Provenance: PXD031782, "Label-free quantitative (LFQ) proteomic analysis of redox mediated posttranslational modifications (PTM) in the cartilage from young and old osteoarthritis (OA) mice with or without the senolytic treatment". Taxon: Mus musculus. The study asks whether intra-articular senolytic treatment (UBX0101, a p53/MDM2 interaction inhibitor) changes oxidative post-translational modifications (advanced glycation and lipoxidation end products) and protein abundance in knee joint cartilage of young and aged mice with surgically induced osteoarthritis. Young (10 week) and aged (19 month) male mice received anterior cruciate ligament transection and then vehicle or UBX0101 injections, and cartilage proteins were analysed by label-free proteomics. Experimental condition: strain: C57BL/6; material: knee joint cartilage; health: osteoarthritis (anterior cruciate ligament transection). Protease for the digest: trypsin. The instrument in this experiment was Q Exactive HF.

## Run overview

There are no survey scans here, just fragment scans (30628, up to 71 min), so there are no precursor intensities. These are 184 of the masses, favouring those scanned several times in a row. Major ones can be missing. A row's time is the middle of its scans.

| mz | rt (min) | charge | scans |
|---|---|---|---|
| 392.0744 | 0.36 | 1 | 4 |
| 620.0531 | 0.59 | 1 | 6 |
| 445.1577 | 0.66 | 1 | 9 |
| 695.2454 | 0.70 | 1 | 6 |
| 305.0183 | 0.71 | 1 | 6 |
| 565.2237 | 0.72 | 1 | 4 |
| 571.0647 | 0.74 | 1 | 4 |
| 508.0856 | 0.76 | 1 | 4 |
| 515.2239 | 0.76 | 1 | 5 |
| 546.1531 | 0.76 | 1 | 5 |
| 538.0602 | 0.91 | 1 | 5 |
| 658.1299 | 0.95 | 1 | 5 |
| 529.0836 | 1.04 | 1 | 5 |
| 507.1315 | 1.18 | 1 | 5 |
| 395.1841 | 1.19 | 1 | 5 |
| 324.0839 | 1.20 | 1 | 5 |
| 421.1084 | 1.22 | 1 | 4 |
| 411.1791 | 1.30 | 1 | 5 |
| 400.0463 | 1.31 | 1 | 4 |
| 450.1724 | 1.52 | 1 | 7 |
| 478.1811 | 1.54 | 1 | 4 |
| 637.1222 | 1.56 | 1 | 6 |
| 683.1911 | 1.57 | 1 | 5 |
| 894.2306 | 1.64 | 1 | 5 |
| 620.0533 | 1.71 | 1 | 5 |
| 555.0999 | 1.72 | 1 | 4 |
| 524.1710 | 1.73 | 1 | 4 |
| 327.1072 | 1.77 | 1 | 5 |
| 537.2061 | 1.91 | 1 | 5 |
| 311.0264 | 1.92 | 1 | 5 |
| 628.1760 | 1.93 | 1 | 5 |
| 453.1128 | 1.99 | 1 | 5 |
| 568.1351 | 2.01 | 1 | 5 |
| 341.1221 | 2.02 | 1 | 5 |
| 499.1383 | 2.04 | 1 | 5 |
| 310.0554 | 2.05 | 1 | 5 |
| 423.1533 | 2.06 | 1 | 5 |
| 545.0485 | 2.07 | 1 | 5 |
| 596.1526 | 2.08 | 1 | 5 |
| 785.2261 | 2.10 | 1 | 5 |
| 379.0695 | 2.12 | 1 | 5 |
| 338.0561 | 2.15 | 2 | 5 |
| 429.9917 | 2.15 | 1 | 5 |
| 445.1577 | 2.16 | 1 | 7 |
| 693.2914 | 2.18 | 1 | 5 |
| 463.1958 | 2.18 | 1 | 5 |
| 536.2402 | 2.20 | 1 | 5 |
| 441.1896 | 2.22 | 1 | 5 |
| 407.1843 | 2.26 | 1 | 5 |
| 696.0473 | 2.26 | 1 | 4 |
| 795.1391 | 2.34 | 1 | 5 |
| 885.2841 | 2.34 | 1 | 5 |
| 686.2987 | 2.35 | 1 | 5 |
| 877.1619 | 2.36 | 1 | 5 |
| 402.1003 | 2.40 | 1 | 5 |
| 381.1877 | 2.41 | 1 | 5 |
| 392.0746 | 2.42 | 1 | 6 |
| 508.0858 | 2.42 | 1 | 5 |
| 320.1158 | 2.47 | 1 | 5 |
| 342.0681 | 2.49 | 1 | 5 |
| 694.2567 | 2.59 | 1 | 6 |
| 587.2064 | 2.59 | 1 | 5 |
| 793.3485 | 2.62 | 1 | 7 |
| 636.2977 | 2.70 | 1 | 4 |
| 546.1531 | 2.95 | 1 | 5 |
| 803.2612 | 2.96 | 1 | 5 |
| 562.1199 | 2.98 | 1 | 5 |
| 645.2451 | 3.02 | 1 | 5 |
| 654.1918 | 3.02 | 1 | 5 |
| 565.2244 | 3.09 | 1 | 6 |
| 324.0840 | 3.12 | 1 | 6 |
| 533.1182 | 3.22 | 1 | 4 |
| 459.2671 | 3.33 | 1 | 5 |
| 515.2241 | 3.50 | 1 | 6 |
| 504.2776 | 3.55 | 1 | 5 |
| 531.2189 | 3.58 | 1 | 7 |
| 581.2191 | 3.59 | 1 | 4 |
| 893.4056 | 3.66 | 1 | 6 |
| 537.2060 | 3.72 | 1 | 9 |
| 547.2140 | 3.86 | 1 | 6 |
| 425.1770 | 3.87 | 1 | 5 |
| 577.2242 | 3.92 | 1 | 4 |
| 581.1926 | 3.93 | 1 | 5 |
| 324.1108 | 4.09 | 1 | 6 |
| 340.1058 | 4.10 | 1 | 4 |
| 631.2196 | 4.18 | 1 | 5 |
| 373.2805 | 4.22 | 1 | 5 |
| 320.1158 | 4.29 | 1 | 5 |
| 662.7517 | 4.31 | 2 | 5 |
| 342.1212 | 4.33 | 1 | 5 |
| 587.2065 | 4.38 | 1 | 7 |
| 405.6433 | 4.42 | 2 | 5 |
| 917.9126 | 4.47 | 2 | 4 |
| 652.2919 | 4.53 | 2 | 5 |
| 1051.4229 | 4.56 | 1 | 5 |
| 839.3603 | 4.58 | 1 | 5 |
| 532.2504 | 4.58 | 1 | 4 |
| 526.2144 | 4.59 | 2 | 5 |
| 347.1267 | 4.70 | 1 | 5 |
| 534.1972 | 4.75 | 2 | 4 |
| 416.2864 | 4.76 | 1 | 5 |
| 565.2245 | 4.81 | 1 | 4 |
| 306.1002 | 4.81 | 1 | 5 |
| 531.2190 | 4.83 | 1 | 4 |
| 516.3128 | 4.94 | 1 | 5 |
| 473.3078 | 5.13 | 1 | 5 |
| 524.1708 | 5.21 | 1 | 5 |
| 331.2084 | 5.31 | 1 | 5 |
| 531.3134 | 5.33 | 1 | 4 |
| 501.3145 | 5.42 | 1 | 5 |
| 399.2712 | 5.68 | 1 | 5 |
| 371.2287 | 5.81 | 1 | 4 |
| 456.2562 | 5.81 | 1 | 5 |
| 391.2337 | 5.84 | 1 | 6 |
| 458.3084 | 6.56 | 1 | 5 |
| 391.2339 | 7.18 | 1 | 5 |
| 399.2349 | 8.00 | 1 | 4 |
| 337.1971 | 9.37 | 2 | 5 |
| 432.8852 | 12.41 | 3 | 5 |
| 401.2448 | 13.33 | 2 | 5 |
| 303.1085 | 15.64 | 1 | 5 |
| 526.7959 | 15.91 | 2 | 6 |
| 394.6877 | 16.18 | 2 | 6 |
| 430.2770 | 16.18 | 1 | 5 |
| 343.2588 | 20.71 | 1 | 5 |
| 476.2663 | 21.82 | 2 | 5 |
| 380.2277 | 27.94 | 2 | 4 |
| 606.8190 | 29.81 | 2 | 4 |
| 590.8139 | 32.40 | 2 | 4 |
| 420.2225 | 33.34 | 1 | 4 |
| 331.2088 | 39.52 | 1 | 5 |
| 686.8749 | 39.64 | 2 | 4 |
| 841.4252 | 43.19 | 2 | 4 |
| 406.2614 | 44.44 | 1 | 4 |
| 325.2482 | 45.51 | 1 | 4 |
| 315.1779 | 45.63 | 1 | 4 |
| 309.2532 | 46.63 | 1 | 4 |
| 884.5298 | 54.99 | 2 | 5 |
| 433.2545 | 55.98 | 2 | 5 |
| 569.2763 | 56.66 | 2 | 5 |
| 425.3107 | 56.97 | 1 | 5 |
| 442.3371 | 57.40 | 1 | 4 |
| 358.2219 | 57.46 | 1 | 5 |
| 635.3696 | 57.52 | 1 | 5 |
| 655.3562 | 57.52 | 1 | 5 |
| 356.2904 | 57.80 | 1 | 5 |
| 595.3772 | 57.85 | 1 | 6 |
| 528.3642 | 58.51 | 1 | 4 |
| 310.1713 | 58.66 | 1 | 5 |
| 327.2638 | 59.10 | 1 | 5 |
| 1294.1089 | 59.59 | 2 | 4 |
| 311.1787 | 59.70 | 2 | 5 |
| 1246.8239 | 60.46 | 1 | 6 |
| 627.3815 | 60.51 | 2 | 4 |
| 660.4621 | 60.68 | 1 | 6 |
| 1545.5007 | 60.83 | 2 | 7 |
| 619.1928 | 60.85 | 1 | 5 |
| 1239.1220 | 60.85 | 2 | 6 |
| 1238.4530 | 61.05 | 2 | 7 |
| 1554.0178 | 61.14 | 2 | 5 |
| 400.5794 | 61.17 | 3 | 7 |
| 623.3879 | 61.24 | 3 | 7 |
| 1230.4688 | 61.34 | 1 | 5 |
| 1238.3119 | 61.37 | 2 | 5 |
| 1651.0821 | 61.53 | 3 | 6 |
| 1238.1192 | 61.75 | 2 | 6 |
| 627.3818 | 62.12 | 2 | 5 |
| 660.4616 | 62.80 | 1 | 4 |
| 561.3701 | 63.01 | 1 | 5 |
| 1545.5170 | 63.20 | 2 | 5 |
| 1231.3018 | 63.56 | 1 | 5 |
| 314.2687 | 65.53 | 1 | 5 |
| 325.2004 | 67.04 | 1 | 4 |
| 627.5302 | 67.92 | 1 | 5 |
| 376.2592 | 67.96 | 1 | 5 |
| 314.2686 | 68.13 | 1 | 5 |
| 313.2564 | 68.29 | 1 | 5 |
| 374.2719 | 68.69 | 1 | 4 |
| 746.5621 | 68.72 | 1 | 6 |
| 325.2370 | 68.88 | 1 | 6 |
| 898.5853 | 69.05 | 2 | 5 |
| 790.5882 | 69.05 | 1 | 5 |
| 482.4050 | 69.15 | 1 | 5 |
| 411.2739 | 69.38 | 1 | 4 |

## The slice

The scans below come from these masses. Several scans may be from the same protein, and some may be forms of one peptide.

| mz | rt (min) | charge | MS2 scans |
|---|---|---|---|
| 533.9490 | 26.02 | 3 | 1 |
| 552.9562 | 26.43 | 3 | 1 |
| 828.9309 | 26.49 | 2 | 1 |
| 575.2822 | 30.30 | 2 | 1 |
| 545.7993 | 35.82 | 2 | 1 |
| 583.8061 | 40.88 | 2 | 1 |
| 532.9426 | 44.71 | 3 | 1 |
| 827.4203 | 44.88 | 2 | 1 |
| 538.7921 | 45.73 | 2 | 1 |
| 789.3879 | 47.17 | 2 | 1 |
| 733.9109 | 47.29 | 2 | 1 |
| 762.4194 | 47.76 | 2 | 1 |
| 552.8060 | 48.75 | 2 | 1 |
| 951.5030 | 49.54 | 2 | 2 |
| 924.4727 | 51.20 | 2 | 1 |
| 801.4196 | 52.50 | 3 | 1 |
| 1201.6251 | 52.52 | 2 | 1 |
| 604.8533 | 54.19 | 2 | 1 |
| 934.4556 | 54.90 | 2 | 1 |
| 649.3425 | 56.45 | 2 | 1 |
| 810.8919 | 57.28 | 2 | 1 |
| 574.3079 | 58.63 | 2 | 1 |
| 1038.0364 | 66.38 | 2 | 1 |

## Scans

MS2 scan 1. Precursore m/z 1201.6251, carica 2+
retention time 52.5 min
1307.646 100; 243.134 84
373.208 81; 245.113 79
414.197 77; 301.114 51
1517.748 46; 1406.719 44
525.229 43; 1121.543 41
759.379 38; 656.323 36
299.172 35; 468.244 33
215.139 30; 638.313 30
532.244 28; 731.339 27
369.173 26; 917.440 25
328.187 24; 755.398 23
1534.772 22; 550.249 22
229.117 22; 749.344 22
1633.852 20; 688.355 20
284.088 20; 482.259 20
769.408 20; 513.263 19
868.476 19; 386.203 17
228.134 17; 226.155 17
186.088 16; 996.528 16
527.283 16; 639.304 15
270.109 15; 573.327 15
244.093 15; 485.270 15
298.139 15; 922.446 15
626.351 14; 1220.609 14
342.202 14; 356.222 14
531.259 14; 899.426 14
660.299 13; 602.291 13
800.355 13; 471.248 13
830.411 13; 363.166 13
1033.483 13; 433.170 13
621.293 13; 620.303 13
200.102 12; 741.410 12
Ion assignments: 186.088 -> int. GQ; 200.102 -> int. AQ; 215.139 -> a2; 226.155 -> int. KP; 228.134 -> int. VQ; 229.117 -> int. DL; 243.134 -> b2; 244.093 -> int. QD; 245.113 -> y2; 299.172 -> int. IGQ; 301.114 -> int. GQD; 328.187 -> int. DLV; 356.222 -> b3; 363.166 -> int. AQY; 373.208 -> y3; 386.203 -> int. SVAQ; 414.197 -> int. IGQD; 573.327 -> y5; 602.291 -> y11-NH3(2+); 638.313 -> b6-H2O; 639.304 -> b6-NH3; 656.323 -> b6; 688.355 -> y6; 741.410 -> a7; 759.379 -> y7; 769.408 -> b7; 868.476 -> b8; 922.446 -> y8; 996.528 -> b9; 1033.483 -> y9-NH3; 1121.543 -> y10; 1220.609 -> y11; 1307.646 -> y12; 1406.719 -> y13; 1517.748 -> y14-NH3; 1534.772 -> y14; 1633.852 -> y15
Peptide call: LEIGQDLVQVSVAQYADTVKPE
Assignment confidence: confident
Next best: none
Protein: Collagen alpha-3(VI) chain (Col6a3, E9PWQ3)

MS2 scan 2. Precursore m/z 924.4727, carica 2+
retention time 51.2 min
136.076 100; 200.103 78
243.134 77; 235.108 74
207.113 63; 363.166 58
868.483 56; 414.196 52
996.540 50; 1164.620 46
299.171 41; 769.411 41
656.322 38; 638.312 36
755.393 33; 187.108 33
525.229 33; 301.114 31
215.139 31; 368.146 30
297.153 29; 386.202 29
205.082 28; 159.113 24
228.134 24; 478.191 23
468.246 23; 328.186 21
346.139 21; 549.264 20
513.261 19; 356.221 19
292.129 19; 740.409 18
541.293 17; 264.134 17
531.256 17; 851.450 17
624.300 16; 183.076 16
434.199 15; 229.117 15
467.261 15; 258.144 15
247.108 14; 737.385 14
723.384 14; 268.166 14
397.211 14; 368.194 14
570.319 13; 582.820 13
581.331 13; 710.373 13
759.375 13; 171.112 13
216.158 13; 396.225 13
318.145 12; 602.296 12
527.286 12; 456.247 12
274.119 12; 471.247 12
Compared with scan 1, the neutral mass is about 554.30 Da lighter. Shared peaks include scan 1's b2, b3, b6, b7, b8 and b9. Shifted by that mass: that scan's y8 to 368.146 (y3 here).
Ion assignments: 136.076 -> immonium Y; 205.082 -> y2; 215.139 -> a2; 243.134 -> b2; 258.144 -> int. SVA; 299.171 -> int. IGQ; 301.114 -> int. GQD; 328.186 -> int. DLV; 356.221 -> b3; 363.166 -> int. AQY; 368.146 -> y3; 386.202 -> int. SVAQ; 414.196 -> int. IGQD; 456.247 -> int. QDLV; 478.191 -> y4-H2O; 541.293 -> b5; 638.312 -> b6-H2O; 656.322 -> b6; 769.411 -> b7; 851.450 -> b8-NH3; 868.483 -> b8; 996.540 -> b9; 1164.620 -> b11-H2O
Peptide call: LEIGQDLVQVSVAQYAD
Assignment confidence: confident
Next best: none
Protein: Collagen alpha-3(VI) chain (Col6a3, E9PWQ3)

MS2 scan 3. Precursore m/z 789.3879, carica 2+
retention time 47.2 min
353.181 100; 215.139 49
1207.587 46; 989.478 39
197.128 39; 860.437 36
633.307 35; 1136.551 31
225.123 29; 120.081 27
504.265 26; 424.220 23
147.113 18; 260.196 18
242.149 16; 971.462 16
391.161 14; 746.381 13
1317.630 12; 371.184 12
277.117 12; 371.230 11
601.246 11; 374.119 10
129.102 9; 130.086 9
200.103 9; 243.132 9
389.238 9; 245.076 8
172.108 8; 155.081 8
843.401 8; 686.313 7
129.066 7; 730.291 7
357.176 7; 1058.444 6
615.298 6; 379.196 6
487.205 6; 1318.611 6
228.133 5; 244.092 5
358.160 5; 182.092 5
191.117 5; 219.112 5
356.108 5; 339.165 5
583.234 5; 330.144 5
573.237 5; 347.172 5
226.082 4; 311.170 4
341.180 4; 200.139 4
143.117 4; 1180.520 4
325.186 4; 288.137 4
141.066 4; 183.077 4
Ion assignments: 120.081 -> immonium F; 129.102 -> y1-H2O; 130.086 -> y1-NH3; 147.113 -> y1; 172.108 -> int. QA-CO; 191.117 -> int. AF-CO; 200.103 -> int. QA; 200.139 -> int. NI-CO; 215.139 -> a2; 219.112 -> int. AF; 225.123 -> b2-H2O; 226.082 -> int. EN-H2O; 228.133 -> int. NI; 242.149 -> int. LQ; 243.132 -> b2; 244.092 -> int. EN; 245.076 -> int. ED; 260.196 -> y2; 277.117 -> int. FE; 339.165 -> int. ENI-H2O; 347.172 -> int. QAF; 353.181 -> b3-H2O; 356.108 -> int. EDE-H2O; 357.176 -> int. ENI; 358.160 -> int. IED; 371.230 -> y3-H2O; 374.119 -> int. EDE; 389.238 -> y3; 391.161 -> int. FEN; 424.220 -> b4-H2O; 487.205 -> int. IEDE; 504.265 -> y4; 615.298 -> y5-H2O; 633.307 -> y5; 843.401 -> y7-NH3; 860.437 -> y7; 971.462 -> y8-H2O; 989.478 -> y8; 1136.551 -> y9; 1207.587 -> y10; 1317.630 -> y11-H2O; 1318.611 -> y11-NH3
Peptide call: ELQAFENIEDEIK
Assignment confidence: confident
Next best: none
Protein: Calsequestrin-1 (Casq1, O09165)

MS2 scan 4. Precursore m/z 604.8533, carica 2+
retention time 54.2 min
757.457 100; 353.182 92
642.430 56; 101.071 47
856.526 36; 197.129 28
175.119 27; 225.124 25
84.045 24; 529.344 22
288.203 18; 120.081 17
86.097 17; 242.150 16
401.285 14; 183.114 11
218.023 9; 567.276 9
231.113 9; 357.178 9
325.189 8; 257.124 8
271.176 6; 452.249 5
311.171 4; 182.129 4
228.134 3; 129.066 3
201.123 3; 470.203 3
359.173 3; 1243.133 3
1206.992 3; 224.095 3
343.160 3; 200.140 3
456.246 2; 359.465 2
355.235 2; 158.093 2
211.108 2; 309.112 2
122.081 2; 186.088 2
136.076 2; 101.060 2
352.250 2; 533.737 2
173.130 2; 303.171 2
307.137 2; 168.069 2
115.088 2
Ion assignments: 84.045 -> a1; 86.097 -> immonium L/I; 101.071 -> immonium Q; 158.093 -> y1-NH3; 175.119 -> y1; 197.129 -> a2; 200.140 -> int. QV-CO; 225.124 -> b2; 228.134 -> int. QV; 242.150 -> int. LQ; 271.176 -> y2-NH3; 288.203 -> y2; 325.189 -> a3; 343.160 -> int. QVD; 353.182 -> b3; 355.235 -> int. LQI; 357.178 -> int. DLQ; 401.285 -> y3; 452.249 -> b4; 456.246 -> int. LQVD; 529.344 -> y4; 567.276 -> b5; 642.430 -> y5; 757.457 -> y6; 856.526 -> y7
Peptide call: (pyro)-QLQVDLQILR
Assignment confidence: confident
Next best: none
Protein: Microtubule-actin cross-linking factor 1, isoforms 1/2/3/4 (Macf1, Q9QXZ0)

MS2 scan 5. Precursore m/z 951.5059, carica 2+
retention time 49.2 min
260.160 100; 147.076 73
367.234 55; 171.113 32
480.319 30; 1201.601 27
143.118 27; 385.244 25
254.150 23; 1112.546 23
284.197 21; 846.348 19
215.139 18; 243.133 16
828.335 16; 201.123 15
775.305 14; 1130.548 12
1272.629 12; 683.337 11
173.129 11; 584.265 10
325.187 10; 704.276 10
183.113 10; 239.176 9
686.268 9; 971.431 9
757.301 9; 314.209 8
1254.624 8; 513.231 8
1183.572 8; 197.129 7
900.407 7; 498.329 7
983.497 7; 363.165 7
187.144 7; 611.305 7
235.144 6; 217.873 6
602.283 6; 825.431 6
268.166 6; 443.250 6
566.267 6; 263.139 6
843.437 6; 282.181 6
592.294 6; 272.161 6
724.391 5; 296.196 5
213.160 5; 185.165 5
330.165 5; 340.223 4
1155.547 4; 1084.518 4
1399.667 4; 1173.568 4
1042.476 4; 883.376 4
Ion assignments: 143.118 -> a2; 147.076 -> y1; 171.113 -> b2; 173.129 -> int. VT-CO; 183.113 -> int. VT-H2O; 185.165 -> int. VL-CO; 187.144 -> int. LT-CO; 197.129 -> int. LT-H2O; 201.123 -> int. VT; 213.160 -> int. VL; 215.139 -> int. LT; 243.133 -> y2-NH3; 254.150 -> int. AVT-H2O; 260.160 -> y2; 272.161 -> int. AVT; 284.197 -> b3; 296.196 -> int. VLT-H2O; 314.209 -> int. VLT; 330.165 -> int. TID; 367.234 -> b4-H2O; 385.244 -> b4; 443.250 -> y4-NH3; 480.319 -> b5-H2O; 498.329 -> b5; 724.391 -> b7-H2O; 825.431 -> b8-H2O; 843.437 -> b8; 983.497 -> b10-H2O; 1112.546 -> b11-H2O; 1130.548 -> b11; 1201.601 -> b12; 1254.624 -> b13-H2O; 1272.629 -> b13
Peptide call: AVLTIDETGTEAAAVTVLQ
Assignment confidence: confident
Next best: none
Protein: Alpha-1-antitrypsin 1-1 (Serpina1a, P07758)

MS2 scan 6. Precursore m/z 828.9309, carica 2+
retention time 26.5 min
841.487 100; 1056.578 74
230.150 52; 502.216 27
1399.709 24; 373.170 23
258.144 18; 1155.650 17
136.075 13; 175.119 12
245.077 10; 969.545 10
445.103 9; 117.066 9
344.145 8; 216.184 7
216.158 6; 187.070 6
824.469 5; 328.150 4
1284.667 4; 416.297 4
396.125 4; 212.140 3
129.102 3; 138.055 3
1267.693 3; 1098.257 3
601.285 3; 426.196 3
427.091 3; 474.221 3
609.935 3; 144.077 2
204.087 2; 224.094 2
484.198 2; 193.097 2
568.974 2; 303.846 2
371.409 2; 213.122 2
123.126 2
Ion assignments: 117.066 -> a1; 175.119 -> y1; 230.150 -> a2; 245.077 -> int. DE; 258.144 -> b2; 344.145 -> int. DEV; 373.170 -> b3; 416.297 -> y3; 426.196 -> int. PAQE; 474.221 -> a4; 484.198 -> b4-H2O; 502.216 -> b4; 601.285 -> b5; 824.469 -> y7-NH3; 841.487 -> y7; 969.545 -> y8; 1056.578 -> y9; 1155.650 -> y10; 1284.667 -> y11; 1399.709 -> y12
Peptide call: (cam)-SLDEVSQPAQELKR
Assignment confidence: possible
Next best: none
Protein: Collagen alpha-3(VI) chain (Col6a3, E9PWQ3), if the peptide is right

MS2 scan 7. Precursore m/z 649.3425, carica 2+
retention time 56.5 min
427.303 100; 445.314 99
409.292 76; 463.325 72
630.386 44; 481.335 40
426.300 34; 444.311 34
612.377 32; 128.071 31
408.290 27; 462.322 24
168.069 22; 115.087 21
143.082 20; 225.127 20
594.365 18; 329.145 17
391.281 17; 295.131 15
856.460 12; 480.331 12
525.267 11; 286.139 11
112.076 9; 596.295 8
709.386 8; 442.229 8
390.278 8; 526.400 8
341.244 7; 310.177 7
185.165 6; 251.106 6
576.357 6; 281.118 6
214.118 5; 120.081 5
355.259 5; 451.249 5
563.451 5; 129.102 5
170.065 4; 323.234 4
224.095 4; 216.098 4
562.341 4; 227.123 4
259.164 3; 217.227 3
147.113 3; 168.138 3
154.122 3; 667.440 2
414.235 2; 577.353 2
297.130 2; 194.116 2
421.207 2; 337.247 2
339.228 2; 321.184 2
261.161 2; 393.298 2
Ion assignments: 115.087 -> a1; 120.081 -> immonium F; 129.102 -> y1-H2O; 143.082 -> b1; 147.113 -> y1; 214.118 -> b2; 310.177 -> y2; 329.145 -> b3; 414.235 -> a4; 421.207 -> y3-NH3; 442.229 -> b4; 525.267 -> y4; 596.295 -> y5; 709.386 -> y6; 856.460 -> y7
Peptide call: (carb)-VADIFLASQYK
Assignment confidence: possible
Next best: none
Protein: Phospholipase B-like 1 (Plbd1, Q8VCI0), if the peptide is right

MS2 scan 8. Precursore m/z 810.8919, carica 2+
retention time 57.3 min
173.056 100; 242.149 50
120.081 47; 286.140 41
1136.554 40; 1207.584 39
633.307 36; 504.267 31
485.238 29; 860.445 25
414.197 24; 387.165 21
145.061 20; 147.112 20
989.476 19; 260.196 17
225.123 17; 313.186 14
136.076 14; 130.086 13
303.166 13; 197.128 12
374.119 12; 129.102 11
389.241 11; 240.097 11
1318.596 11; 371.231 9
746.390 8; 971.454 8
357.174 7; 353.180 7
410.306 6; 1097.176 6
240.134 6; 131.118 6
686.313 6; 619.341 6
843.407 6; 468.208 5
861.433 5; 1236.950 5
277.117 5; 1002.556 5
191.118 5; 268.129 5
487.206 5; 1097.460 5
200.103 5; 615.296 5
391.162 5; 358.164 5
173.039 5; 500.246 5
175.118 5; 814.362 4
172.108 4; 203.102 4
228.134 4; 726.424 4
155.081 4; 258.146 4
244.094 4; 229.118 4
Compared with scan 3, this peptide measures about 43.01 Da heavier. Recurring here: scan 3's y2, y3, y4, y5, y7, y8, y9 and y10. Shifted by that mass: scan 3's b2 to 286.140.
Ion assignments: 120.081 -> immonium F; 129.102 -> y1-H2O; 130.086 -> y1-NH3; 145.061 -> a1; 147.112 -> y1; 172.108 -> int. QA-CO; 173.056 -> b1; 200.103 -> int. QA; 228.134 -> int. NI; 242.149 -> int. LQ; 244.094 -> int. EN; 258.146 -> a2; 260.196 -> y2; 268.129 -> b2-H2O; 277.117 -> int. FE; 286.140 -> b2; 313.186 -> int. LQA; 357.174 -> int. ENI; 358.164 -> int. IED; 371.231 -> y3-H2O; 374.119 -> int. EDE; 389.241 -> y3; 391.162 -> int. FEN; 414.197 -> b3; 468.208 -> b4-NH3; 485.238 -> b4; 487.206 -> int. IEDE; 504.267 -> y4; 615.296 -> y5-H2O; 633.307 -> y5; 746.390 -> y6; 843.407 -> y7-NH3; 860.445 -> y7; 971.454 -> b8-NH3; 989.476 -> y8; 1136.554 -> y9; 1207.584 -> y10; 1318.596 -> y11-NH3
Peptide call: (carb)-ELQAFENIEDEIK
Assignment confidence: probable
Next best: none
Protein: Calsequestrin-1 (Casq1, O09165)

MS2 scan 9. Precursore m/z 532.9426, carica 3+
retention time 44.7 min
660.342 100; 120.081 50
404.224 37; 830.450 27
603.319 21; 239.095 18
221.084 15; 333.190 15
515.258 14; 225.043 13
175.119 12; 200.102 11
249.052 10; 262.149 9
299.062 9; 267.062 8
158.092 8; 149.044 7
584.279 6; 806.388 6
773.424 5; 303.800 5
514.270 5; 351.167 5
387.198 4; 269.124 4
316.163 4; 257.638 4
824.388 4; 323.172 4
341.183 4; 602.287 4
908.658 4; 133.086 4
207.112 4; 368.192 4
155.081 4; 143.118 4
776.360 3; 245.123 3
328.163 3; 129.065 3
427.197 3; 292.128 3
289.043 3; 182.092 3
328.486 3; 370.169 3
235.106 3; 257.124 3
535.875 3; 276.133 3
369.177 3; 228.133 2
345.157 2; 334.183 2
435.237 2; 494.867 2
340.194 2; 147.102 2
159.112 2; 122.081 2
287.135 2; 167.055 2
Ion assignments: 120.081 -> immonium F; 129.065 -> int. GA; 158.092 -> y1-NH3; 175.119 -> y1; 182.092 -> b2-H2O; 200.102 -> b2; 207.112 -> int. FS-CO; 228.133 -> int. GLG; 235.106 -> int. FS; 245.123 -> y2-NH3; 257.124 -> int. GAQ; 257.638 -> y5-H2O(2+); 262.149 -> y2; 269.124 -> b3-H2O; 287.135 -> b3; 292.128 -> int. SFG; 316.163 -> y3-NH3; 328.163 -> int. GAQA; 333.190 -> y3; 368.192 -> b4-H2O; 369.177 -> b4-NH3; 387.198 -> y4-NH3; 404.224 -> y4; 514.270 -> y5-H2O; 515.258 -> b5-H2O; 602.287 -> b6-H2O; 603.319 -> y6; 660.342 -> y7; 773.424 -> y8; 806.388 -> b8-H2O; 824.388 -> b8; 830.450 -> y9
Peptide call: QASVFSFGLGAQAASR
Assignment confidence: confident
Next best: none
Protein: Collagen alpha-3(VI) chain (Col6a3, E9PWQ3)

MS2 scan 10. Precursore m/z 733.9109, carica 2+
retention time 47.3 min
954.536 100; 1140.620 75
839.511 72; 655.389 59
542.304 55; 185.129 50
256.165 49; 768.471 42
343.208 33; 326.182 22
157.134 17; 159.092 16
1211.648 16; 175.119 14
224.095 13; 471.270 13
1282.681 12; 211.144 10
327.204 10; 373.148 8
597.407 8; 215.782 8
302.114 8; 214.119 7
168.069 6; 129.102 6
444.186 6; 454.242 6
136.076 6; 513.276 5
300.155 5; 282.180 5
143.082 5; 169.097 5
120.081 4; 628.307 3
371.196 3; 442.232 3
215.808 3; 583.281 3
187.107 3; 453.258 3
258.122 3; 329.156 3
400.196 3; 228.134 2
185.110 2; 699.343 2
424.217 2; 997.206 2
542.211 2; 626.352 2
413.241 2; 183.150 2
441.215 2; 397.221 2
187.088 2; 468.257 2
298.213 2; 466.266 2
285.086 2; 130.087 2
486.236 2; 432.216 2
Ion assignments: 143.082 -> int. AA; 157.134 -> a2; 159.092 -> immonium W; 169.097 -> int. PA; 175.119 -> y1; 185.129 -> b2; 214.119 -> int. AAA; 256.165 -> b3; 258.122 -> int. AW; 298.213 -> int. ALI; 300.155 -> int. DAL; 302.114 -> int. WD; 326.182 -> y3-NH3; 327.204 -> b4; 343.208 -> y3; 373.148 -> int. AWD; 400.196 -> int. AAAW; 413.241 -> int. DALI; 444.186 -> int. AAWD; 453.258 -> y4-H2O; 454.242 -> y4-NH3; 471.270 -> y4; 486.236 -> int. WDAL; 513.276 -> b5; 542.304 -> y5; 628.307 -> b6; 655.389 -> y6; 699.343 -> b7; 768.471 -> y7; 839.511 -> y8; 954.536 -> y9; 1140.620 -> y10; 1211.648 -> y11; 1282.681 -> y12
Peptide call: LAAAWDALIAQPAR
Assignment confidence: confident
Next best: none
Protein: ADP-dependent glucokinase (Adpgk, Q8VDL4)

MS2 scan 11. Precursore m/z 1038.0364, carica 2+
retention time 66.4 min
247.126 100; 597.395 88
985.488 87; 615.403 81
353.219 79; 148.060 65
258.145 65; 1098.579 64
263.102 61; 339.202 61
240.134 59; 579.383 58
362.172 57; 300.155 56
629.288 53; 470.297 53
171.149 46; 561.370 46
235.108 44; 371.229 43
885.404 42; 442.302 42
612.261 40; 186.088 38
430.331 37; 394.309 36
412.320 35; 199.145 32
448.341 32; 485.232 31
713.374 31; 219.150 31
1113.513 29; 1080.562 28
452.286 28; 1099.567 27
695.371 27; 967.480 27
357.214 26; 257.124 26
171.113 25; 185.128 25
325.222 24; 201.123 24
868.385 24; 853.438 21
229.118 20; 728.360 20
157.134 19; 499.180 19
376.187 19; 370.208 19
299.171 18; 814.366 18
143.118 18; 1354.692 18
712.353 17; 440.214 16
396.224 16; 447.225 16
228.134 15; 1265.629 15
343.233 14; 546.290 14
Ion assignments: 143.118 -> a2; 148.060 -> y1; 171.113 -> b2; 229.118 -> y2-H2O; 240.134 -> b3-H2O; 247.126 -> y2; 257.124 -> int. GQA; 258.145 -> b3; 299.171 -> int. ANI; 300.155 -> int. ALD; 343.233 -> a4; 353.219 -> b4-H2O; 357.214 -> int. SLVG; 362.172 -> int. DFV; 370.208 -> int. IGQA; 371.229 -> b4; 376.187 -> int. LDF; 442.302 -> a5; 447.225 -> int. ALDF; 452.286 -> b5-H2O; 470.297 -> b5; 695.371 -> b8-H2O; 713.374 -> b8; 853.438 -> b10-H2O; 967.480 -> b11-H2O; 985.488 -> b11; 1080.562 -> b12-H2O; 1098.579 -> b12; 1265.629 -> b14-H2O; 1354.692 -> b15
Peptide call: GLSLVGGESANIGQALDFVVE
Assignment confidence: confident
Next best: none
Protein: Collagen alpha-3(VI) chain (Col6a3, E9PWQ3)

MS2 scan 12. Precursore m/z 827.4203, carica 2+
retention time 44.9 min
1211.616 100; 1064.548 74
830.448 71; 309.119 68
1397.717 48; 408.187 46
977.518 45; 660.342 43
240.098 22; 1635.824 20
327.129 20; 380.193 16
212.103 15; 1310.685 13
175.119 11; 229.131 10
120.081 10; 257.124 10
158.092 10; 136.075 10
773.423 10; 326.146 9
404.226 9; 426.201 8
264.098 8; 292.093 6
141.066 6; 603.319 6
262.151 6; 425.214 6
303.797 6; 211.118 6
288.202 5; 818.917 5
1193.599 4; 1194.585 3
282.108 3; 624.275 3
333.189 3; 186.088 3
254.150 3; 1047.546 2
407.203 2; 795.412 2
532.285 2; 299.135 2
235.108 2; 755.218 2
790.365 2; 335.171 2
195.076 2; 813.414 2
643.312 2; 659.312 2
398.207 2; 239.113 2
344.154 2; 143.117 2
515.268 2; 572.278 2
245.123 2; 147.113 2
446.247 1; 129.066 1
Ion assignments: 120.081 -> immonium F; 129.066 -> int. GA; 158.092 -> a1; 175.119 -> y1; 186.088 -> b1; 229.131 -> a2; 235.108 -> int. FS; 239.113 -> b2-H2O; 240.098 -> b2-NH3; 245.123 -> y2-NH3; 257.124 -> b2; 262.151 -> y2; 326.146 -> b3-H2O; 327.129 -> b3-NH3; 333.189 -> y3; 344.154 -> b3; 404.226 -> y4; 425.214 -> b4-H2O; 426.201 -> b4-NH3; 532.285 -> y5; 572.278 -> b5-H2O; 603.319 -> y6; 643.312 -> y7-NH3; 659.312 -> b6-H2O; 660.342 -> y7; 773.423 -> y8; 813.414 -> y9-NH3; 830.448 -> y9; 977.518 -> y10; 1064.548 -> y11; 1193.599 -> y12-H2O; 1194.585 -> y12-NH3; 1211.616 -> y12; 1310.685 -> y13; 1397.717 -> y14
Peptide call: (cam)-QASVFSFGLGAQAASR
Assignment confidence: possible
Next best: none
Protein: Collagen alpha-3(VI) chain (Col6a3, E9PWQ3), if the peptide is right

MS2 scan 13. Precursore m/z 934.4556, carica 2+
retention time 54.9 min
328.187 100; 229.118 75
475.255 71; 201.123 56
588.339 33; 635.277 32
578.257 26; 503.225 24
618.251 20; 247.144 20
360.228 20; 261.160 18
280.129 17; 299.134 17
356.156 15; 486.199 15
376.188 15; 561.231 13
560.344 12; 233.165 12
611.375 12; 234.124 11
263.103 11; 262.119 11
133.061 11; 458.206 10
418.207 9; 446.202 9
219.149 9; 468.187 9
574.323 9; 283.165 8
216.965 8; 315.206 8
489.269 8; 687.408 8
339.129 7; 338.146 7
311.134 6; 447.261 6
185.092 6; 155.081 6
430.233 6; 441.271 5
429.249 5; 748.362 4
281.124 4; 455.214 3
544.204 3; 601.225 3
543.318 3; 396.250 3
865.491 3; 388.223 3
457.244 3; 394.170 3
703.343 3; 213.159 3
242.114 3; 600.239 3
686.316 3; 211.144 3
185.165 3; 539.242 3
Ion assignments: 133.061 -> y1; 155.081 -> int. GP; 185.092 -> int. PS; 185.165 -> int. IV-CO; 201.123 -> a2; 213.159 -> int. IV; 219.149 -> int. VF-CO; 229.118 -> b2; 233.165 -> int. FL-CO; 242.114 -> int. GPS; 247.144 -> int. VF; 261.160 -> int. FL; 262.119 -> y2-H2O; 263.103 -> y2-NH3; 280.129 -> y2; 281.124 -> int. PSN-H2O; 299.134 -> int. PSN; 328.187 -> b3; 356.156 -> int. GPSN; 360.228 -> int. IVF; 394.170 -> y3; 446.202 -> int. PSNF; 447.261 -> a4; 457.244 -> b4-H2O; 475.255 -> b4; 560.344 -> a5; 561.231 -> y5-NH3; 578.257 -> y5; 588.339 -> b5; 618.251 -> y6-NH3; 635.277 -> y6; 687.408 -> b6; 748.362 -> y7
Peptide call: DIVFLVDGSSSLGPSNFN
Assignment confidence: confident
Next best: none
Protein: Collagen alpha-3(VI) chain (Col6a3, E9PWQ3)

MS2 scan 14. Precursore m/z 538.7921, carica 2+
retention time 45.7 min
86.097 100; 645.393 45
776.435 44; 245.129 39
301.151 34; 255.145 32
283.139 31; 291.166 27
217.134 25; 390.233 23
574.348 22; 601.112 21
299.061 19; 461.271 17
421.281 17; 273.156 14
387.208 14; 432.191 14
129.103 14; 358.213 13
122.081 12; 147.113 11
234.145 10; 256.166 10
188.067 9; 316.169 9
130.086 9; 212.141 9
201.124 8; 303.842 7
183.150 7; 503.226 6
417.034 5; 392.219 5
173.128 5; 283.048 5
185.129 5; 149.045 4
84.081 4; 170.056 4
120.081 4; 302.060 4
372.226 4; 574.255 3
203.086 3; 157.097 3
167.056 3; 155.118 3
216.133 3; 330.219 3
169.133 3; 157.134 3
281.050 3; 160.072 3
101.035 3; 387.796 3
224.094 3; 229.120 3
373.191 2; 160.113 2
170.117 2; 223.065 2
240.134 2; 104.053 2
Ion assignments: 84.081 -> immonium K-NH3; 86.097 -> immonium L/I; 101.035 -> b1; 104.053 -> immonium M; 129.103 -> y1-H2O; 130.086 -> y1-NH3; 147.113 -> y1; 157.097 -> int. VG; 157.134 -> int. AL-CO; 160.072 -> a2; 170.056 -> b2-H2O; 173.128 -> int. SI-CO; 185.129 -> int. AL; 188.067 -> b2; 201.124 -> int. SI; 203.086 -> int. MA; 216.133 -> y2-H2O; 234.145 -> y2; 256.166 -> int. ALA; 273.156 -> a3; 283.139 -> b3-H2O; 291.166 -> y3; 301.151 -> b3; 316.169 -> int. IMA; 372.226 -> y4-H2O; 387.208 -> int. MALA; 390.233 -> y4; 432.191 -> b4; 461.271 -> y5; 503.226 -> b5; 645.393 -> y7; 776.435 -> y8
Peptide call: (carb)-GSIMALAVGSK
Assignment confidence: probable
Next best: none
Protein: Collagen alpha-3(VI) chain (Col6a3, E9PWQ3)

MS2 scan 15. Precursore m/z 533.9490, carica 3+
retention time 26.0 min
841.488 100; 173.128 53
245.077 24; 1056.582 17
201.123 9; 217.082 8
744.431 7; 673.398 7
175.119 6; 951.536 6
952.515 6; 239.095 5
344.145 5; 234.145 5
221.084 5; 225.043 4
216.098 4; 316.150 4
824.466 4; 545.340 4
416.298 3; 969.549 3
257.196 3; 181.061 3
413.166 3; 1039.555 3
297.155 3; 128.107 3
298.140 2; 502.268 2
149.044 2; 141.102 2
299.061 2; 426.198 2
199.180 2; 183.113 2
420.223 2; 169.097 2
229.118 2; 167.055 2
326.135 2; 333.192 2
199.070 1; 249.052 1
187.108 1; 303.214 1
Ion assignments: 141.102 -> int. PA-CO; 169.097 -> int. PA; 173.128 -> a2; 175.119 -> y1; 183.113 -> b2-H2O; 187.108 -> int. VS; 201.123 -> b2; 216.098 -> int. SQ; 217.082 -> int. DE-CO; 229.118 -> int. LD; 245.077 -> int. DE; 297.155 -> int. QPA; 298.140 -> b3-H2O; 303.214 -> y2; 316.150 -> b3; 326.135 -> int. DEV-H2O; 344.145 -> int. DEV; 416.298 -> y3; 426.198 -> int. PAQE; 545.340 -> y4; 673.398 -> y5; 744.431 -> y6; 824.466 -> y7-NH3; 841.488 -> y7; 951.536 -> y8-H2O; 952.515 -> y8-NH3; 969.549 -> y8; 1039.555 -> y9-NH3; 1056.582 -> y9
Peptide call: SLDEVSQPAQELKR
Assignment confidence: confident
Next best: none
Protein: Collagen alpha-3(VI) chain (Col6a3, E9PWQ3)

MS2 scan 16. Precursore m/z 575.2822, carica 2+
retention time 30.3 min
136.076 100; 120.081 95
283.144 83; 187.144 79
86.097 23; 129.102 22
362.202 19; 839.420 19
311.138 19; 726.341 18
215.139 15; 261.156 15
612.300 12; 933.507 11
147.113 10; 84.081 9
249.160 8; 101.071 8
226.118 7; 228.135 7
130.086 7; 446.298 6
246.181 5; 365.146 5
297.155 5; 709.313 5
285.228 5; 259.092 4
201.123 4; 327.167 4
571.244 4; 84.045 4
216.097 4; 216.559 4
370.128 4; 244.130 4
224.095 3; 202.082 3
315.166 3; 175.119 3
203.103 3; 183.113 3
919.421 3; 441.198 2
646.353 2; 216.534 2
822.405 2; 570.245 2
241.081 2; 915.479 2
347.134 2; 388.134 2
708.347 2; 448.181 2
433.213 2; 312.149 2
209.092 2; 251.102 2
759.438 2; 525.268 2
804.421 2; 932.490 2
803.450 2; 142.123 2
Ion assignments: 84.081 -> immonium K-NH3; 86.097 -> immonium L/I; 120.081 -> immonium F; 129.102 -> y1-H2O; 130.086 -> y1-NH3; 136.076 -> immonium Y; 147.113 -> y1; 202.082 -> int. NS; 216.097 -> int. TN; 228.135 -> int. LN; 244.130 -> y2-NH3; 251.102 -> int. SY; 261.156 -> y2; 283.144 -> a2; 297.155 -> int. LNS-H2O; 311.138 -> b2; 315.166 -> int. LNS; 347.134 -> int. NSY-H2O; 362.202 -> y3; 365.146 -> int. NSY; 525.268 -> y4; 612.300 -> y5; 709.313 -> y6-NH3; 726.341 -> y6; 822.405 -> y7-NH3; 839.420 -> y7
Peptide call: FYLNSYTNK
Assignment confidence: confident
Next best: none
Protein: Collagen alpha-3(VI) chain (Col6a3, E9PWQ3)

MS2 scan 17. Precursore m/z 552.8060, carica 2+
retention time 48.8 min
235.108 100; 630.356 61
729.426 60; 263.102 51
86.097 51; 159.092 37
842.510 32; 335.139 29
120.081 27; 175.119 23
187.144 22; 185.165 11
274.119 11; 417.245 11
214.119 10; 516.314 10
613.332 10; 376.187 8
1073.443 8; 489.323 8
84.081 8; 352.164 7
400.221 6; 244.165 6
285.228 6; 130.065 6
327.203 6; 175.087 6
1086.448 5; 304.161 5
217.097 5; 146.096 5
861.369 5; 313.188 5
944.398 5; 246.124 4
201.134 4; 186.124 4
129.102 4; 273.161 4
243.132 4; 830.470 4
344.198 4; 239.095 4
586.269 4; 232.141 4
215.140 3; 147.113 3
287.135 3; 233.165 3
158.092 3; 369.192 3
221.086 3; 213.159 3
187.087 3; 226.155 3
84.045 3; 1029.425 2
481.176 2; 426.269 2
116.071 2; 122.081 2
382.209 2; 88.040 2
Ion assignments: 84.045 -> immonium E-H2O; 86.097 -> immonium L/I; 88.040 -> a1; 120.081 -> immonium F; 158.092 -> y1-NH3; 175.119 -> y1; 185.165 -> int. LV-CO; 186.124 -> int. VN-CO; 213.159 -> int. LV; 214.119 -> int. VN; 215.140 -> int. LE-CO; 235.108 -> a2; 243.132 -> int. LE; 263.102 -> b2; 287.135 -> y2-NH3; 304.161 -> y2; 313.188 -> int. VNV; 327.203 -> int. LVN; 376.187 -> b3; 400.221 -> y3-NH3; 417.245 -> y3; 426.269 -> int. LVNV; 516.314 -> y4; 613.332 -> y5-NH3; 630.356 -> y5; 729.426 -> y6; 842.510 -> y7
Peptide call: DFLVNVLER
Assignment confidence: confident
Next best: none
Protein: Collagen alpha-3(VI) chain (Col6a3, E9PWQ3)

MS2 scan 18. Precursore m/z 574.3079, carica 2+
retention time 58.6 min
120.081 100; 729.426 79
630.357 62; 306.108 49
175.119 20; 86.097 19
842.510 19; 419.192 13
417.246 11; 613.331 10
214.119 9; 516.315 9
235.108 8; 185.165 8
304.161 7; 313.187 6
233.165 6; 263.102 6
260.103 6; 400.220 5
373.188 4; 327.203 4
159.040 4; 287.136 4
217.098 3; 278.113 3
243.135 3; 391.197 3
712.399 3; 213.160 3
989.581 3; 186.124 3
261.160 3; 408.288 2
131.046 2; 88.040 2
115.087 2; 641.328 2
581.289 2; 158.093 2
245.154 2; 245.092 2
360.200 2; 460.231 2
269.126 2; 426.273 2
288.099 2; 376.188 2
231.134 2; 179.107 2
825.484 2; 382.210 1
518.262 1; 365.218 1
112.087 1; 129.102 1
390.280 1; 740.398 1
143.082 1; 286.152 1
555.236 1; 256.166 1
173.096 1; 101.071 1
Against scan 17, this peptide measures about 43.00 Da heavier. The peaks in common include that scan's y1, y2, y3, y4, y5, y6 and y7. Shifted by that mass: that scan's b2 to 306.108, b3 to 419.192.
Ion assignments: 86.097 -> immonium L/I; 88.040 -> immonium D; 112.087 -> immonium R-NH3; 120.081 -> immonium F; 131.046 -> a1; 158.093 -> y1-NH3; 159.040 -> b1; 175.119 -> y1; 185.165 -> int. LV-CO; 186.124 -> int. VN-CO; 213.160 -> int. LV; 214.119 -> int. VN; 233.165 -> int. FL-CO; 243.135 -> int. LE; 261.160 -> int. FL; 278.113 -> a2; 286.152 -> y2-H2O; 287.136 -> y2-NH3; 288.099 -> b2-H2O; 304.161 -> y2; 306.108 -> b2; 313.187 -> int. VNV; 327.203 -> int. LVN; 365.218 -> y6(2+); 391.197 -> a3; 400.220 -> y3-NH3; 417.246 -> y3; 419.192 -> b3; 426.273 -> int. LVNV; 516.315 -> y4; 518.262 -> b4; 613.331 -> y5-NH3; 630.357 -> y5; 712.399 -> y6-NH3; 729.426 -> y6; 825.484 -> y7-NH3; 842.510 -> y7; 989.581 -> y8
Peptide call: (carb)-DFLVNVLER
Assignment confidence: probable
Next best: none
Protein: Collagen alpha-3(VI) chain (Col6a3, E9PWQ3)

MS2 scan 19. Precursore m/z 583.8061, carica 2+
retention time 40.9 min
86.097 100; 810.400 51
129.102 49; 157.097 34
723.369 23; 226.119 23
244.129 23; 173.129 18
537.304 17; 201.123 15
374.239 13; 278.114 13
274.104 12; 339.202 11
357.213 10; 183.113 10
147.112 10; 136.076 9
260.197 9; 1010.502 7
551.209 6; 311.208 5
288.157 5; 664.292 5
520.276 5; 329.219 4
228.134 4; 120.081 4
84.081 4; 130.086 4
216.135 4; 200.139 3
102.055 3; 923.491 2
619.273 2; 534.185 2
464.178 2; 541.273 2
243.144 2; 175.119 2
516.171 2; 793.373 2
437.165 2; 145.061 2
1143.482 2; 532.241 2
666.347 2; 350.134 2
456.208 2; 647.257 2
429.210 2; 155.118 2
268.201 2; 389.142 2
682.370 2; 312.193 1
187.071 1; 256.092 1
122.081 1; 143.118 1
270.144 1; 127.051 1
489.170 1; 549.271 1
Ion assignments: 84.081 -> immonium K-NH3; 86.097 -> immonium L/I; 102.055 -> immonium E; 127.051 -> int. SG-H2O; 129.102 -> a1; 130.086 -> y1-NH3; 136.076 -> immonium Y; 145.061 -> int. SG; 147.112 -> y1; 157.097 -> b1; 173.129 -> int. SI-CO; 183.113 -> int. SI-H2O; 187.071 -> int. GE; 200.139 -> int. NL-CO; 201.123 -> int. SI; 216.135 -> a2; 226.119 -> b2-H2O; 228.134 -> int. NL; 244.129 -> b2; 256.092 -> int. SGE-H2O; 260.197 -> y2; 270.144 -> int. SIS-H2O; 274.104 -> int. SGE; 278.114 -> int. YN; 288.157 -> int. SIS; 329.219 -> a3; 339.202 -> b3-H2O; 350.134 -> int. GEY; 357.213 -> b3; 374.239 -> y3; 437.165 -> int. SGEY; 464.178 -> int. GEYN; 520.276 -> y4-NH3; 537.304 -> y4; 666.347 -> y5; 723.369 -> y6; 793.373 -> b7; 810.400 -> y7; 923.491 -> y8
Peptide call: (carb)-LSISGEYNLK
Assignment confidence: probable
Next best: none
Protein: Alpha-1-antitrypsin 1-1 (Serpina1a, P07758) (or a close relative)

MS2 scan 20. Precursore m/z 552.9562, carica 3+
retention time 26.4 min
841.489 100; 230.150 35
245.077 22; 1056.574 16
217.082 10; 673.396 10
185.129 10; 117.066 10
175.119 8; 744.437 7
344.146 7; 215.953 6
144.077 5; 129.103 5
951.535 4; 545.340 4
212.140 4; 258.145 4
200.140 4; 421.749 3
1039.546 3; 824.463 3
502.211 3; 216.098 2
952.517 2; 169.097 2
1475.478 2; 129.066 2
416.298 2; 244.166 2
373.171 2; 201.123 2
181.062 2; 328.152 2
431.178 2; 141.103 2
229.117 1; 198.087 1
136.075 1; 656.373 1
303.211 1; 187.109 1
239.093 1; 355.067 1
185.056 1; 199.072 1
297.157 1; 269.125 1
Against scan 15, this peptide measures about 57.02 Da heavier. Recurring here: scan 15's y1, y2, y3, y4, y5, y6, y7 and y9. Shifted by that mass: scan 15's b2 to 258.145, b3 to 373.171.
Ion assignments: 117.066 -> a1; 141.103 -> int. PA-CO; 169.097 -> int. PA; 175.119 -> y1; 187.109 -> int. VS; 198.087 -> int. SQ-H2O; 200.140 -> y3-NH3(2+); 201.123 -> int. LD-CO; 216.098 -> int. SQ; 217.082 -> int. DE-CO; 229.117 -> int. LD; 230.150 -> a2; 245.077 -> int. DE; 258.145 -> b2; 297.157 -> int. QPA; 303.211 -> y2; 344.146 -> int. DEV; 373.171 -> b3; 416.298 -> y3; 431.178 -> int. DEVS; 502.211 -> b4; 545.340 -> y4; 656.373 -> y5-NH3; 673.396 -> y5; 744.437 -> y6; 824.463 -> y7-NH3; 841.489 -> y7; 951.535 -> y8-H2O; 952.517 -> y8-NH3; 1039.546 -> y9-NH3; 1056.574 -> y9
Peptide call: (cam)-SLDEVSQPAQELKR
Assignment confidence: likely
Next best: none
Protein: Collagen alpha-3(VI) chain (Col6a3, E9PWQ3), if the peptide is right

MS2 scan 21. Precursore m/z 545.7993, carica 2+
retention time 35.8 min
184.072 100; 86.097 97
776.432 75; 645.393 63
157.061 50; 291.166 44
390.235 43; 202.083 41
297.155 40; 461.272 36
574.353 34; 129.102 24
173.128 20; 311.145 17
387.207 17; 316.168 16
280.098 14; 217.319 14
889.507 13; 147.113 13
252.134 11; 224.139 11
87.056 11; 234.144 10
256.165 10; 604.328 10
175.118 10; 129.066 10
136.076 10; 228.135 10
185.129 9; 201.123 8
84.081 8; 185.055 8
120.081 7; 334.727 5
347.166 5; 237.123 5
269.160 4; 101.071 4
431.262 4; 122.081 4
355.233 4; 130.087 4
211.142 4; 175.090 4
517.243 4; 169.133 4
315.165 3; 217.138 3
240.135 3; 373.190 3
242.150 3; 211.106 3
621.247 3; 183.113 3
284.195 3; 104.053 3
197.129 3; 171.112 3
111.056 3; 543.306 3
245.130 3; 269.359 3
Relative to scan 14, the neutral mass is about 14.01 Da heavier. Shared peaks include that scan's y1, y2, y3, y4, y5, y7 and y8. Shifted by that mass: scan 14's b2 to 202.083, b3 to 315.165, b5 to 517.243.
Ion assignments: 84.081 -> immonium K-NH3; 86.097 -> immonium L/I; 87.056 -> a1; 104.053 -> immonium M; 129.102 -> y1-H2O; 130.087 -> y1-NH3; 147.113 -> y1; 171.112 -> int. AV; 173.128 -> int. SI-CO; 183.113 -> int. SI-H2O; 184.072 -> b2-H2O; 185.129 -> int. AL; 201.123 -> int. SI; 202.083 -> b2; 217.138 -> int. IM-CO; 228.135 -> int. AVG; 234.144 -> y2; 245.130 -> int. IM; 256.165 -> int. ALA; 284.195 -> int. LAV; 291.166 -> y3; 297.155 -> b3-H2O; 315.165 -> b3; 316.168 -> int. IMA; 355.233 -> int. ALAV; 387.207 -> int. MALA; 390.235 -> y4; 461.272 -> y5; 517.243 -> b5; 574.353 -> y6; 645.393 -> y7; 776.432 -> y8
Peptide call: (cam)-GSIMALAVGSK
Assignment confidence: likely
Next best: none
Protein: Collagen alpha-3(VI) chain (Col6a3, E9PWQ3), if the peptide is right

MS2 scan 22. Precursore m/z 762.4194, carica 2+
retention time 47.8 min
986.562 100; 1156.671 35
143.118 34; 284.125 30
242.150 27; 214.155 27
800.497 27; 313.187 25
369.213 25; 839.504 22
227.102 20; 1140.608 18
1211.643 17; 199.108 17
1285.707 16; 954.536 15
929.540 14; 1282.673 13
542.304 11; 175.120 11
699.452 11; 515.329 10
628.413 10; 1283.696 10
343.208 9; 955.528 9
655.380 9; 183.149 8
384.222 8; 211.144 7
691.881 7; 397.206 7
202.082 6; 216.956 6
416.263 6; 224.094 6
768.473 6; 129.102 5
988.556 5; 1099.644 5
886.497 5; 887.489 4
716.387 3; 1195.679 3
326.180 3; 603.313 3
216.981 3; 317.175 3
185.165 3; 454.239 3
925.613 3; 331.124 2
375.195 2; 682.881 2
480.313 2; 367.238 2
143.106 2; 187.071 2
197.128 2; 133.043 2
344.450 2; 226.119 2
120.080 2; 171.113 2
Relative to scan 10, the neutral mass is about 57.02 Da heavier. The peaks in common include that scan's y5, y6, y7, y8, y9, y10, y11 and y12. Shifted by that mass: scan 10's b2 to 242.150, b3 to 313.187, b4 to 384.222.
Ion assignments: 143.118 -> a1; 171.113 -> b1; 175.120 -> y1; 214.155 -> a2; 242.150 -> b2; 313.187 -> b3; 326.180 -> y3-NH3; 343.208 -> y3; 384.222 -> b4; 454.239 -> y4-NH3; 542.304 -> y5; 655.380 -> y6; 768.473 -> y7; 839.504 -> y8; 954.536 -> y9; 1140.608 -> y10; 1211.643 -> y11; 1282.673 -> y12
Peptide call: (cam)-LAAAWDALIAQPAR
Assignment confidence: probable
Next best: none
Protein: ADP-dependent glucokinase (Adpgk, Q8VDL4)

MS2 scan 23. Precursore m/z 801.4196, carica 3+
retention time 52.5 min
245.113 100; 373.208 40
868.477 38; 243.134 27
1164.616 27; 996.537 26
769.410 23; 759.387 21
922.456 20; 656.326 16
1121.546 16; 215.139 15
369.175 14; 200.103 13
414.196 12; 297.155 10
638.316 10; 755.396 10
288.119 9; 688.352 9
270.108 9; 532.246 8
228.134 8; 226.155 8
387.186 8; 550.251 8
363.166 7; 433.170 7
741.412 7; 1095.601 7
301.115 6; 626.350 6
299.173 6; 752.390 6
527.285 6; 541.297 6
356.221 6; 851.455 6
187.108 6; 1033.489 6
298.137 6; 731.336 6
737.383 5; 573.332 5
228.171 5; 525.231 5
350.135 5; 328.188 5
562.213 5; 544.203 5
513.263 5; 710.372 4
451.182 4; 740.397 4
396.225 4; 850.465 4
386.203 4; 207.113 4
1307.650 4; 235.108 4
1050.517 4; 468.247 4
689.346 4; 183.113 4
Same neutral mass as scan 1, at another charge and at about the same time. Shared peaks include that scan's y2, y3, y5, y6, y7, y8, y10 and y12.
Ion assignments: 187.108 -> y3(2+); 200.103 -> int. AQ; 207.113 -> int. YA-CO; 215.139 -> a2; 226.155 -> int. KP; 228.134 -> int. VQ; 228.171 -> int. VK; 235.108 -> int. YA; 243.134 -> b2; 245.113 -> y2; 270.108 -> int. ADT-H2O; 288.119 -> int. ADT; 299.173 -> int. IGQ; 301.115 -> int. GQD; 328.188 -> int. DLV; 350.135 -> int. YAD; 356.221 -> b3; 363.166 -> int. AQY; 373.208 -> y3; 386.203 -> int. SVAQ; 387.186 -> int. ADTV; 414.196 -> int. IGQD; 451.182 -> int. YADT; 541.297 -> b5; 573.332 -> y5; 638.316 -> b6-H2O; 656.326 -> b6; 688.352 -> y6; 741.412 -> a7; 752.390 -> b7-NH3; 759.387 -> y7; 769.410 -> b7; 850.465 -> b8-H2O; 851.455 -> b8-NH3; 868.477 -> b8; 922.456 -> y8; 996.537 -> b9; 1033.489 -> y9-NH3; 1050.517 -> y9; 1095.601 -> b10; 1121.546 -> y10; 1164.616 -> b11-H2O; 1307.650 -> y12
Peptide call: LEIGQDLVQVSVAQYADTVKPE
Assignment confidence: confident
Next best: none
Protein: Collagen alpha-3(VI) chain (Col6a3, E9PWQ3)

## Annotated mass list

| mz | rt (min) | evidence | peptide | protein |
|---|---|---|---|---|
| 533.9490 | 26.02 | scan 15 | SLDEVSQPAQELKR | Col6a3 |
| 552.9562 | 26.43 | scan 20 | (cam)-SLDEVSQPAQELKR (uncertain) | Col6a3, if the peptide is right |
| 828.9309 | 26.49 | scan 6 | (cam)-SLDEVSQPAQELKR (uncertain) | Col6a3, if the peptide is right |
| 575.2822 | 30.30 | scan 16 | FYLNSYTNK | Col6a3 |
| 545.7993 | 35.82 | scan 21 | (cam)-GSIMALAVGSK (uncertain) | Col6a3, if the peptide is right |
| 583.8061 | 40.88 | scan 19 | (carb)-LSISGEYNLK | Serpina1a (or a close relative) |
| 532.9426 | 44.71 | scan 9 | QASVFSFGLGAQAASR | Col6a3 |
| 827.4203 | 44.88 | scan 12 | (cam)-QASVFSFGLGAQAASR (only a guess) | Col6a3, if the peptide is right |
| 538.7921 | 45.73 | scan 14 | (carb)-GSIMALAVGSK | Col6a3 |
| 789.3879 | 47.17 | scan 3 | ELQAFENIEDEIK | Casq1 |
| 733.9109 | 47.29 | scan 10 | LAAAWDALIAQPAR | Adpgk |
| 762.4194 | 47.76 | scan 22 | (cam)-LAAAWDALIAQPAR | Adpgk |
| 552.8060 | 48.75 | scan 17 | DFLVNVLER | Col6a3 |
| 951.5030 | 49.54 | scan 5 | AVLTIDETGTEAAAVTVLQ | Serpina1a |
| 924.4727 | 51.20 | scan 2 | LEIGQDLVQVSVAQYAD | Col6a3 |
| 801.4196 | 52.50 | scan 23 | LEIGQDLVQVSVAQYADTVKPE | Col6a3 |
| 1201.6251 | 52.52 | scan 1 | LEIGQDLVQVSVAQYADTVKPE | Col6a3 |
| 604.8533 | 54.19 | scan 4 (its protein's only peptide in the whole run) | (pyro)-QLQVDLQILR | Macf1 (rests on one peptide) |
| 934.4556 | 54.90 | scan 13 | DIVFLVDGSSSLGPSNFN | Col6a3 |
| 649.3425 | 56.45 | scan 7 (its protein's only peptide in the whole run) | (carb)-VADIFLASQYK (only a guess) | Plbd1, if the peptide is right (rests on one peptide) |
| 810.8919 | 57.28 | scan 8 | (carb)-ELQAFENIEDEIK | Casq1 |
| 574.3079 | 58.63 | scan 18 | (carb)-DFLVNVLER | Col6a3 |
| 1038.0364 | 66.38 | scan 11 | GLSLVGGESANIGQALDFVVE | Col6a3 |

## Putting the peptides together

- Scans 1, 2, 9, 11, 13, 14, 15, 16, 17, 18 and 23: 9 peptides of Collagen alpha-3(VI) chain (Col6a3, E9PWQ3). These scans cover residues 262-270, 310-330, 370-385, 444-461, 474-504 and 560-584 of its 3284 residues. Scans 6, 12, 20 and 21 may belong here too.
- Scans 5 and 19: 2 peptides of Alpha-1-antitrypsin 1-1 (Serpina1a, P07758). These scans cover residues 309-318 and 355-373 of its 413 residues. 1 of the peptides could also come from a close relative.